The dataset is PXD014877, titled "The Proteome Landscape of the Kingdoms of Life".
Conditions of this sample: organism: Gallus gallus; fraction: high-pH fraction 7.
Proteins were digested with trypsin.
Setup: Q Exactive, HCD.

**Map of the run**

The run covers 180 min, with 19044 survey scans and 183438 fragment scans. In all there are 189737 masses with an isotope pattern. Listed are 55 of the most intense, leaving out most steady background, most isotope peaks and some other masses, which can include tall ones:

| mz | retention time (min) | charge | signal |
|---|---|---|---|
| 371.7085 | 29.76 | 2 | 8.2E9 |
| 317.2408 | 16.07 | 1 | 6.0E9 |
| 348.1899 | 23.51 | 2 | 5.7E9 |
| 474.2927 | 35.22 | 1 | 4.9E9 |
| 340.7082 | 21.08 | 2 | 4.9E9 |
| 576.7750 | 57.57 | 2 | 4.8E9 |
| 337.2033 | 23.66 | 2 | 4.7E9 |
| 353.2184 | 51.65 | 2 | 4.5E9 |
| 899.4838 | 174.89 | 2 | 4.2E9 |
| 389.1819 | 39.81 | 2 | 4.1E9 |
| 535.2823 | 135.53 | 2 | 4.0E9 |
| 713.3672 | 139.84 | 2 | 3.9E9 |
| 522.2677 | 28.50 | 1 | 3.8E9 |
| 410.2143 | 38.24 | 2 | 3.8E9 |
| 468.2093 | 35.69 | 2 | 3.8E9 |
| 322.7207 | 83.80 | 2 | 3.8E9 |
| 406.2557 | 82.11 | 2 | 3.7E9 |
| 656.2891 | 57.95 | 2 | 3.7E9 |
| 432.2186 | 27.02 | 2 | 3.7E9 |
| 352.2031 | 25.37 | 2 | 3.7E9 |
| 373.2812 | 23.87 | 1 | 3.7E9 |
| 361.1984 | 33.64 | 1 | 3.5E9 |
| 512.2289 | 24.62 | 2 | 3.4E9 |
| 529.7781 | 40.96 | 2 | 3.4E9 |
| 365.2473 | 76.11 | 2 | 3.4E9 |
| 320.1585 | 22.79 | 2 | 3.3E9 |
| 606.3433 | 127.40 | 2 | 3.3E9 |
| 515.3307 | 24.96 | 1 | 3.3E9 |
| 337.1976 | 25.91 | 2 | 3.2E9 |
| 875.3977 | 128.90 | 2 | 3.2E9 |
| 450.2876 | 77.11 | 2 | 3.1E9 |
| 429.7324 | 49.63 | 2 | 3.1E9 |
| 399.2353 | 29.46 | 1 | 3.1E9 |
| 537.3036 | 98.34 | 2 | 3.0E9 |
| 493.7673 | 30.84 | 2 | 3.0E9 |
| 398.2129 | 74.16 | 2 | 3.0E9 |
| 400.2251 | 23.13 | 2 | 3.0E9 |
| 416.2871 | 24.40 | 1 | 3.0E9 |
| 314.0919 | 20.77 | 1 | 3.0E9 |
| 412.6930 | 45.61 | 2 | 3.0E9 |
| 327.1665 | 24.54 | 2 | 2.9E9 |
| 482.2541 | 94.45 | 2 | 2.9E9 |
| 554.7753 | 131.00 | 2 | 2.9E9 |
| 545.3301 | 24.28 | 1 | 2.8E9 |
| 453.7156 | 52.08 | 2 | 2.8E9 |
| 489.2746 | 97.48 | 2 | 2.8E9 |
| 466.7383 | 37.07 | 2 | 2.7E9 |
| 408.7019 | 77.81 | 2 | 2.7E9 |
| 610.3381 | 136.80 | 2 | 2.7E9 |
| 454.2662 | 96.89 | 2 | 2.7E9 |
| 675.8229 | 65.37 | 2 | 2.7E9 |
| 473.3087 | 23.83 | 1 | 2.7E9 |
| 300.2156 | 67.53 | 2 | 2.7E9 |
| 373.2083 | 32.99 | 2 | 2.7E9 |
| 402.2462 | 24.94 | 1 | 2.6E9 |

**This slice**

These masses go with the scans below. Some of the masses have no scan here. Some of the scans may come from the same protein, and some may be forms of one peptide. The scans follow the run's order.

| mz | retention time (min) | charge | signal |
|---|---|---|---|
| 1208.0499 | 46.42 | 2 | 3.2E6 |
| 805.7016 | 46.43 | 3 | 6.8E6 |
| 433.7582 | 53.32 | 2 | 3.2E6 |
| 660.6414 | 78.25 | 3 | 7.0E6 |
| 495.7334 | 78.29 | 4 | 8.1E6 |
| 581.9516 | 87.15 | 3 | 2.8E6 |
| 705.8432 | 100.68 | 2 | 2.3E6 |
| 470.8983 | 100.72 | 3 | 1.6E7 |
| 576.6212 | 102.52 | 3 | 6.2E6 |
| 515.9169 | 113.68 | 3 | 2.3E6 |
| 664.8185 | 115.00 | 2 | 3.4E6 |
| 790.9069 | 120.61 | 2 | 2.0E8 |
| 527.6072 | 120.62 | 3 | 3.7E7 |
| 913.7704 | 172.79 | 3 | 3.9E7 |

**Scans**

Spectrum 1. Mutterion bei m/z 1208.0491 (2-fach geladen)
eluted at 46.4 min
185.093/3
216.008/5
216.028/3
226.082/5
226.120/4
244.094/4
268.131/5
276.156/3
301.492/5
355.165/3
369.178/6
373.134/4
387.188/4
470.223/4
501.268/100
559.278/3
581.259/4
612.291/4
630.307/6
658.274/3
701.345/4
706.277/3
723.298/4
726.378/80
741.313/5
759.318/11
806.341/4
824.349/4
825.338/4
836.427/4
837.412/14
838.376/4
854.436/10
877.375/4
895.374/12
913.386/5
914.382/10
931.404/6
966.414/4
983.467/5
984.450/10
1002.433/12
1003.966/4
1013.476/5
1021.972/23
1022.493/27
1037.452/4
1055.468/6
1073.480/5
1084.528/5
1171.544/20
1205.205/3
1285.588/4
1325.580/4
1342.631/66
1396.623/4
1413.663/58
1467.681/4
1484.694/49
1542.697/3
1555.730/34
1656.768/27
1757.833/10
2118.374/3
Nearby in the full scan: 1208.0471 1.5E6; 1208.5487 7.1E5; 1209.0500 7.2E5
Match: ENEPSTTTAAAGNSTEQPQPQEK
Match probability: 0.99
From: Heat shock factor protein 1 (HSF1, P38529)
Assignments:
mz,ion
276.16,y2
501.27,y4
726.38,y6
854.44,y7
983.47,y8
1084.53,y9
1171.54,y10
1285.59,y11
1342.63,y12
1413.66,y13
1484.69,y14
1555.73,y15
1656.77,y16
1757.83,y17
1021.97,y20++
244.09,b2
373.13,b3
658.27,b6
759.32,b7
931.40,b9
1002.43,b10
1073.48,b11
387.19,y3-NH3
612.29,y5-NH3
836.43,y7-H2O
837.41,y7-NH3
1325.58,y12-NH3
1396.62,y13-NH3
1467.68,y14-NH3
1013.48,y20-NH3++
226.08,b2-H2O
741.31,b7-H2O
913.39,b9-H2O
914.38,b9-NH3
1055.47,b11-H2O
185.09,int. PS
226.12,int. QP

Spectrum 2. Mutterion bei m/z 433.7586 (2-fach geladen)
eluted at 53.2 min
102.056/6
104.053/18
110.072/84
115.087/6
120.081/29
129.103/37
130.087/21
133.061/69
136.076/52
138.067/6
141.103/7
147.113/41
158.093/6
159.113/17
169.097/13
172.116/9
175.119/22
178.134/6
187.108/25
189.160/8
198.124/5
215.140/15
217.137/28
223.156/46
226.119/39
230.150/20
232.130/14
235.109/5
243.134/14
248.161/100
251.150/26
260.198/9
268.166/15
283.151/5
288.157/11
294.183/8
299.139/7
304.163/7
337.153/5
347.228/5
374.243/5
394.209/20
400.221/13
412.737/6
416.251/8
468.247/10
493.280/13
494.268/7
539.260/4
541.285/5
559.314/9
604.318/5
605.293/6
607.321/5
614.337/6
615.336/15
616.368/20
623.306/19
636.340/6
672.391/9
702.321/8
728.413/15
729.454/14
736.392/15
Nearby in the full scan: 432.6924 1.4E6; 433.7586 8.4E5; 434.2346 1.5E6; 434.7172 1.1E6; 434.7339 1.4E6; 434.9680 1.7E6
Match: HLLENIK
Match probability: 0.90
From: Heat shock factor protein 1 (HSF1, P38529) (or a close relative)
Assignments:
mz,ion
147.11,y1
260.20,y2
374.24,y3
616.37,y5
729.45,y6
251.15,b2
493.28,b4
607.32,b5
304.16,b5++
129.10,y1-H2O
130.09,y1-NH3
223.16,a2
102.06,Imm-E
110.07,Imm-H

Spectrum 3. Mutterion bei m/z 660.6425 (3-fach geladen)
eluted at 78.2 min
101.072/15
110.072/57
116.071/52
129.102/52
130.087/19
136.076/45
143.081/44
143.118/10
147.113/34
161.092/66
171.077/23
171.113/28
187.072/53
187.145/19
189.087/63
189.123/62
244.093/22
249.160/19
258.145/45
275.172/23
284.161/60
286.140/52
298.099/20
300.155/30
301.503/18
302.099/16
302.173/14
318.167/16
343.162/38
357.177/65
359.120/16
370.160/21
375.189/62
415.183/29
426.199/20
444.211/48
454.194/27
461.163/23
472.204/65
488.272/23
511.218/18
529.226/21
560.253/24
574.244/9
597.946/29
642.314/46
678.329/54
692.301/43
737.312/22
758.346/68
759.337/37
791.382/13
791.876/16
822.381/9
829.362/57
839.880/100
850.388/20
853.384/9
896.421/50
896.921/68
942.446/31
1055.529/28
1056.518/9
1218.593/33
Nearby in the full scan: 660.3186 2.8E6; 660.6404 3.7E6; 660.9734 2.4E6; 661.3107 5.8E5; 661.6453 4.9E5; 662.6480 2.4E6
Match: STLYC[Carbamidomethyl]HYLLHC[Carbamidomethyl]QEQK
Match probability: 0.99
From: MHC class II regulatory factor RFX1 (RFX1, P22670, Homo sapiens)
Assignments:
mz,ion
147.11,y1
275.17,y2
692.30,y5
829.36,y6
415.18,y6++
942.45,y7
1055.53,y8
1218.59,y9
678.33,y10++
758.35,y11++
839.88,y12++
560.25,y12+++
896.42,y13++
597.95,y13+++
189.09,b2
302.17,b3
853.38,b13++
129.10,y1-H2O
130.09,y1-NH3
258.15,y2-NH3
171.08,b2-H2O
284.16,b3-H2O
454.19,b7-H2O++
161.09,a2
298.10,int. C[Carbamidomethyl]H
461.16,int. YC[Carbamidomethyl]H
574.24,int. LYC[Carbamidomethyl]H
101.07,Imm-Q
110.07,Imm-H
136.08,Imm-Y
896.92,y13++ 13C

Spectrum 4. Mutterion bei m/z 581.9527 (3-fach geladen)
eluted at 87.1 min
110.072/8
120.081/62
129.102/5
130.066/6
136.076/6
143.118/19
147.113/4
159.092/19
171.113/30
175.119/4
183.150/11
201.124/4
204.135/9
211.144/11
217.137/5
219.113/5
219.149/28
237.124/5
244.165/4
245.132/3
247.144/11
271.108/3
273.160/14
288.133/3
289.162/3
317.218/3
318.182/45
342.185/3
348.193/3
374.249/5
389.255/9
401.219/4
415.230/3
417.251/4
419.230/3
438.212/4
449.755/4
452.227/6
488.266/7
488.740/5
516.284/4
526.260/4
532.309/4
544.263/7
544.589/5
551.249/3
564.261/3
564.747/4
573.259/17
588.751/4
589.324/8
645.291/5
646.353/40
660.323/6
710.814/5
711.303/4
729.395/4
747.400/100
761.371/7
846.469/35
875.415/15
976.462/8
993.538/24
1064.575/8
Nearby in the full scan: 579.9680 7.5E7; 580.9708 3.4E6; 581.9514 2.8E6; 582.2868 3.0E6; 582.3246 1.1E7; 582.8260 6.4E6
Match: IPLMLNDSSSAHSM[Oxidation]PK
Match probability: 0.90
From: Heat shock factor protein 1 (HSF1, P38529)
Assignments:
mz,ion
147.11,y1
244.17,y2
588.75,y11++
645.29,y12++
710.81,y13++
211.14,b2
129.10,y1-H2O
183.15,a2
110.07,Imm-H
Likely interfering peptide: VAFVTGGGTGIGK, charge 2, m/z 582.32; its peaks: b2 171.11, y2 204.14, y3 317.22, b3 318.18, b4 417.25, y6 532.31, y8 646.35, y9 747.40, y10 846.47, y11 993.54, y12 1064.58

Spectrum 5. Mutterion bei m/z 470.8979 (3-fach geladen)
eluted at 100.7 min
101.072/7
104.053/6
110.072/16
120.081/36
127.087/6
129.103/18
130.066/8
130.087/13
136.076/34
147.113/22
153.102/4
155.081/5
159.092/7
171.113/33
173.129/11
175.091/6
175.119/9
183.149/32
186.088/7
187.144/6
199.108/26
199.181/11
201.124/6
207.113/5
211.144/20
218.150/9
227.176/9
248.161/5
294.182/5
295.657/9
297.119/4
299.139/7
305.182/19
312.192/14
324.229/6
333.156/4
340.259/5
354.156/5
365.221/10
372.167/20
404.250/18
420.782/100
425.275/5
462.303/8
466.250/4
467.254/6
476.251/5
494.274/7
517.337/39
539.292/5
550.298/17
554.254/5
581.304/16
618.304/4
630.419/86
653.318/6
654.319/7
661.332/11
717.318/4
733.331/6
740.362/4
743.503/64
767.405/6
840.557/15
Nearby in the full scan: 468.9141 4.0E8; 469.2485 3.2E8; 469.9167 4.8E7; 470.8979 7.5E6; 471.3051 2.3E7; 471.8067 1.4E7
Match: SFHVFDQGQFAK
Match probability: 0.99
From: Heat shock factor protein 1 (HSF1, P38529)
Assignments:
mz,ion
147.11,y1
218.15,y2
365.22,y3
550.30,y5
372.17,b3
618.30,b5
733.33,b6
129.10,y1-H2O
130.09,y1-NH3
201.12,y2-NH3
476.25,y4-NH3
661.33,y6-NH3
653.32,y11-H2O++
354.16,b3-H2O
207.11,a2
333.16,int. GQF
101.07,Imm-Q
110.07,Imm-H
120.08,Imm-F

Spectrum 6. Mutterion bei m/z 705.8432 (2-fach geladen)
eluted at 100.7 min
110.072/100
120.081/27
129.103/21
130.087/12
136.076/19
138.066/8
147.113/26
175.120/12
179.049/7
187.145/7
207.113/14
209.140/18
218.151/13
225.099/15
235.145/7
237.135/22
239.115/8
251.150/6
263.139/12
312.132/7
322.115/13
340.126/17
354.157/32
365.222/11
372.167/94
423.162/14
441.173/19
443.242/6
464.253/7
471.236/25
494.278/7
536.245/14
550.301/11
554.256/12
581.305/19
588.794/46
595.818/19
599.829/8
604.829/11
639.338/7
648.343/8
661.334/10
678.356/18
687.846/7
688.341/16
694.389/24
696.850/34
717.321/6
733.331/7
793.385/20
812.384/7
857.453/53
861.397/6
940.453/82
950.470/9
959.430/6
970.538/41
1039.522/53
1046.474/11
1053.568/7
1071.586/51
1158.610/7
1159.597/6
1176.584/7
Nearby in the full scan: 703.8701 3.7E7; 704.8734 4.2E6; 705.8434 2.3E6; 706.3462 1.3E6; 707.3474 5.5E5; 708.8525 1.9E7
The same neutral mass as scan 5, at another charge and at about the same time. Recurring here: scan 5's b3, b6, y1, y2, y3 and y5.
Match: SFHVFDQGQFAK
Match probability: 0.99
From: Heat shock factor protein 1 (HSF1, P38529)
Assignments:
mz,ion
147.11,y1
218.15,y2
365.22,y3
550.30,y5
678.36,y6
793.39,y7
940.45,y8
1039.52,y9
1176.58,y10
588.79,y10++
372.17,b3
471.24,b4
733.33,b6
861.40,b7
1046.47,b9
129.10,y1-H2O
130.09,y1-NH3
661.33,y6-NH3
354.16,b3-H2O
207.11,a2
443.24,a4
209.14,int. HV-CO
237.14,int. HV
110.07,Imm-H
120.08,Imm-F

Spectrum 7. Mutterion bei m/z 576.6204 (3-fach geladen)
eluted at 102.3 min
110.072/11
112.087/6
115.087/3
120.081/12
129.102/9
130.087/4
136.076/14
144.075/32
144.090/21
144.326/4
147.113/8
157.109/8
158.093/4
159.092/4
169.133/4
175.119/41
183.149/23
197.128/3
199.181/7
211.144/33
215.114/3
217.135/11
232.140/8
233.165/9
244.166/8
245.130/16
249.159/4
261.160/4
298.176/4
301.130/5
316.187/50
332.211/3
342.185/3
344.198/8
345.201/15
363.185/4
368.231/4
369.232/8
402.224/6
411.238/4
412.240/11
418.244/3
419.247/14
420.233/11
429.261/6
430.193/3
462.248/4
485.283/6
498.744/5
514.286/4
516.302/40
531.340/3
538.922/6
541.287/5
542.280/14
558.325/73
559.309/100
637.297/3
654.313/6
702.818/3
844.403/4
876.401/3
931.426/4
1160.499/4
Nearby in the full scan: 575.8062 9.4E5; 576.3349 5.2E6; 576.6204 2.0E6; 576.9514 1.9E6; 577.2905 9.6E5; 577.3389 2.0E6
Relative to scan 4, the neutral mass is about 16.00 Da lighter. Recurring here: scan 4's b2, y1 and y2. Moved by the same mass, divided by the ion's charge: scan 4's y12++ to 637.30, y13++ to 702.82.
Match: IPLMLNDSSSAHSMPK
Match probability: 0.90
From: Heat shock factor protein 1 (HSF1, P38529)
Assignments:
mz,ion
147.11,y1
244.17,y2
844.40,y8
931.43,y9
1160.50,y11
637.30,y12++
702.82,y13++
538.92,y15+++
211.14,b2
129.10,y1-H2O
130.09,y1-NH3
183.15,a2
110.07,Imm-H

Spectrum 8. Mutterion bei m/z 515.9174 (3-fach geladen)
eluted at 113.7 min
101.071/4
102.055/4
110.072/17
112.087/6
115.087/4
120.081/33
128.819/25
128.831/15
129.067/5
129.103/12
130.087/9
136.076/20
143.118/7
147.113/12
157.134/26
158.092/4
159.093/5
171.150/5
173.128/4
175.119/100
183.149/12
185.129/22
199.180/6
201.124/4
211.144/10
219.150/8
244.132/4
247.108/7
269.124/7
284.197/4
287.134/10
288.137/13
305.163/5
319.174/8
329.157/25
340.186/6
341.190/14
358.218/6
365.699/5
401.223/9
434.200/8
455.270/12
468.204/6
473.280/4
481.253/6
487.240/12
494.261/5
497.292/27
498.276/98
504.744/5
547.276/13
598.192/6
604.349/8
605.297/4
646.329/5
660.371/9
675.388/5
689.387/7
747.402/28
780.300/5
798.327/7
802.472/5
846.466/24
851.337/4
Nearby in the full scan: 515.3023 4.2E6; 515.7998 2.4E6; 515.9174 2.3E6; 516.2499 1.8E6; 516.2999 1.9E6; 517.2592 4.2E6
Match: QYFVYDHVFAEK
Match probability: 0.90
From: Cerebellar degeneration-related protein 2 (CDR2, Q5ZJA3)
Assignments:
mz,ion
147.11,y1
494.26,y4
365.70,y6++
504.74,y8++
129.10,y1-H2O
130.09,y1-NH3
468.20,b7-H2O++
101.07,a1
102.06,Imm-E
110.07,Imm-H
120.08,Imm-F
136.08,Imm-Y

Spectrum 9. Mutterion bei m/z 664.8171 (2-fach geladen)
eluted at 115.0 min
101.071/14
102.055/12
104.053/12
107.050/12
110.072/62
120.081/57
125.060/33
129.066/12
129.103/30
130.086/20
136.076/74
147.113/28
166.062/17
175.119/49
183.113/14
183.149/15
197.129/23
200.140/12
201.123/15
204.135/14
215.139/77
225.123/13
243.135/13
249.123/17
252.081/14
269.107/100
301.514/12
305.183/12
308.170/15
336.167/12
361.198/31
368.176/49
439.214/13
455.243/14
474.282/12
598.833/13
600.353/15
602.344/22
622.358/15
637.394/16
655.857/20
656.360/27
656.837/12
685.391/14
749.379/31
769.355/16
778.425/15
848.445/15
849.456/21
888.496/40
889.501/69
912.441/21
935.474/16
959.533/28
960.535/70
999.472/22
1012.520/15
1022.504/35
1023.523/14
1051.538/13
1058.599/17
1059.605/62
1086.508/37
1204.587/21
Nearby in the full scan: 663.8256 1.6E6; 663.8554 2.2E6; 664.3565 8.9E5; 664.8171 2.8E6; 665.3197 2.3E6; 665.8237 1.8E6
Match: ELSSYM[Oxidation]QLWR
Match probability: 0.99
From: Transmembrane channel-like protein 7 (Tmc7, Q5YCC5)
Assignments:
mz,ion
175.12,y1
361.20,y2
474.28,y3
602.34,y4
749.38,y5
912.44,y6
999.47,y7
1086.51,y8
243.14,b2
848.45,y6-CH4SO
935.47,y7-CH4SO
1022.50,y8-CH4SO
225.12,b2-H2O
102.06,a1
215.14,a2
101.07,Imm-Q
104.05,Imm-M
136.08,Imm-Y

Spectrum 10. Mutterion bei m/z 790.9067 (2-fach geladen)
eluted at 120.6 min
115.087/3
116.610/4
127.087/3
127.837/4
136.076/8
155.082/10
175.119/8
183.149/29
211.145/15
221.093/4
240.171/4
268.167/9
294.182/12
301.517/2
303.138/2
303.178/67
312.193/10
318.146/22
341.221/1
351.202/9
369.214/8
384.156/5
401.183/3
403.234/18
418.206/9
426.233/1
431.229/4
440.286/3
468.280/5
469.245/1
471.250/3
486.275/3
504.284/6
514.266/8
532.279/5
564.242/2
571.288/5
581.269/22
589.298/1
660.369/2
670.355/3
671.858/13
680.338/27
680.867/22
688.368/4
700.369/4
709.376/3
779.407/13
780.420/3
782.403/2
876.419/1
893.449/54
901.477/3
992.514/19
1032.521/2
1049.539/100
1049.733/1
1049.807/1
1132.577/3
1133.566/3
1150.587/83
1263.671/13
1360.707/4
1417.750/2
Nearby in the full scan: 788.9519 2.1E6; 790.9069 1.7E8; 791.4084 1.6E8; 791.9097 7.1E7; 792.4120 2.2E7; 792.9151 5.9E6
Match: YGPLTGVNVVYDQR
Match probability: 0.99
From: Transformer-2 protein homolog alpha (RCJMB04_4g4, Q5ZLY6)
Assignments:
mz,ion
175.12,y1
303.18,y2
418.21,y3
581.27,y4
680.34,y5
779.41,y6
893.45,y7
992.51,y8
1049.54,y9
1150.59,y10
1263.67,y11
680.87,y12++
1417.75,y13
709.38,y13++
221.09,b2
318.15,b3
431.23,b4
532.28,b5
589.30,b6
688.37,b7
901.48,b9
401.18,y3-NH3
564.24,y4-NH3
876.42,y7-NH3
1032.52,y9-NH3
1132.58,y10-H2O
1133.57,y10-NH3
671.86,y12-H2O++
700.37,y13-H2O++
514.27,b5-H2O
571.29,b6-H2O
670.36,b7-H2O
403.23,a4
504.28,a5
660.37,a7
127.09,int. GP-CO
155.08,int. GP
183.15,int. PL-CO
211.15,int. PL
268.17,int. GPL
294.18,int. PLT-H2O
312.19,int. PLT
369.21,int. GPLT
468.28,int. PLTGV
136.08,Imm-Y

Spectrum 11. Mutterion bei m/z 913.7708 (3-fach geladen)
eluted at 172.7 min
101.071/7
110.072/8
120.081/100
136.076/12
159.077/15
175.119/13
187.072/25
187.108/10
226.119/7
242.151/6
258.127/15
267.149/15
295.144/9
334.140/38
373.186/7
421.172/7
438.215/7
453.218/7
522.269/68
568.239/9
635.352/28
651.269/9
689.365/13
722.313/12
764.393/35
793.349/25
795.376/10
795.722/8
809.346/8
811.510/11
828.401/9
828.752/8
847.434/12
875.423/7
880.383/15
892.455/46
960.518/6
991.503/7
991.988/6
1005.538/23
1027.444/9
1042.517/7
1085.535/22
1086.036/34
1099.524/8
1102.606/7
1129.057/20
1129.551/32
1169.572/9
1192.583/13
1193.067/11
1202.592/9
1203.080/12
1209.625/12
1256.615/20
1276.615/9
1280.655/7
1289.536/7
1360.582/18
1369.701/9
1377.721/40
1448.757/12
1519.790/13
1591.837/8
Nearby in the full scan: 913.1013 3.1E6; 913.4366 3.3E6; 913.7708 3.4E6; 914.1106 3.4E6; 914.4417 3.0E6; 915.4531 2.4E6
Match: GEFFSPEESHAAAPAGFLQELPSYR via the M+2 peak
Match probability: 0.99
From: Transmembrane channel-like protein 7 (Tmc7, Q5YCC5)
Assignments:
mz,ion
175.12,y1
522.27,y4
635.35,y5
764.39,y6
892.46,y7
1005.54,y8
1209.63,y10
1280.66,y11
1377.72,y12
689.37,y12++
1448.76,y13
1519.79,y14
1085.54,y20++
1129.06,y21++
1202.59,y22++
187.07,b2
334.14,b3
568.24,b5
1289.54,b12
1360.58,b13
793.35,b16++
875.42,y7-NH3
438.22,y7-NH3++
1099.52,b21-H2O++
159.08,a2
226.12,int. PAG
242.15,int. LQ
267.15,int. FF-CO
295.14,int. FF
373.19,int. PAGF
101.07,Imm-Q
110.07,Imm-H
120.08,Imm-F
136.08,Imm-Y
1086.04,y20++ 13C
1129.55,y21++ 13C

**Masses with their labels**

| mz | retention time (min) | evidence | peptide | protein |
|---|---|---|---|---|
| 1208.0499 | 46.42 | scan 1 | ENEPSTTTAAAGNSTEQPQPQEK | HSF1 |
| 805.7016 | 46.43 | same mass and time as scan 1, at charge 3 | ENEPSTTTAAAGNSTEQPQPQEK | HSF1 |
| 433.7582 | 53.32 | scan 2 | HLLENIK | HSF1 (or a close relative) |
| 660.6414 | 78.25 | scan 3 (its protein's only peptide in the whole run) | STLYC[Carbamidomethyl]HYLLHC[Carbamidomethyl]QEQK | RFX1 (rests on one peptide) |
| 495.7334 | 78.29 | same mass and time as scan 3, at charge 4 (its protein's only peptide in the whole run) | STLYC[Carbamidomethyl]HYLLHC[Carbamidomethyl]QEQK | RFX1 (rests on one peptide) |
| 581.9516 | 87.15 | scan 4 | IPLMLNDSSSAHSM[Oxidation]PK | HSF1 |
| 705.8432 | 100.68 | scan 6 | SFHVFDQGQFAK | HSF1 |
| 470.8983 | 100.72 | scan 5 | SFHVFDQGQFAK | HSF1 |
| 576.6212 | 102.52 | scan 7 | IPLMLNDSSSAHSMPK | HSF1 |
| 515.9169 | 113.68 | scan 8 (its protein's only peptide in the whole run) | QYFVYDHVFAEK | CDR2 (rests on one peptide) |
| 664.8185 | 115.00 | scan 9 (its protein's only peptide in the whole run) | ELSSYM[Oxidation]QLWR | Tmc7 (rests on one peptide) |
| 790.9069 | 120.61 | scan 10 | YGPLTGVNVVYDQR | Transformer-2 protein homolog alpha (Q5ZLY6) |
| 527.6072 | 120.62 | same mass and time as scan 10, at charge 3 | YGPLTGVNVVYDQR | Transformer-2 protein homolog alpha (Q5ZLY6) |
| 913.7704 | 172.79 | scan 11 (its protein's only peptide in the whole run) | GEFFSPEESHAAAPAGFLQELPSYR via the M+2 peak | Tmc7 (rests on one peptide) |

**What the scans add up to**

- Scans 1, 2, 4, 5, 6 and 7: 4 peptides of Heat shock factor protein 1 (HSF1, P38529). These scans cover residues 48-59, 115-121, 214-229 and 312-334 of its 491 residues. 1 of the peptides could also come from a close relative.
- Scans 9 and 11: 2 peptides of Transmembrane channel-like protein 7 (Tmc7, Q5YCC5). These scans cover residues 21-45 and 131-140 of its 735 residues.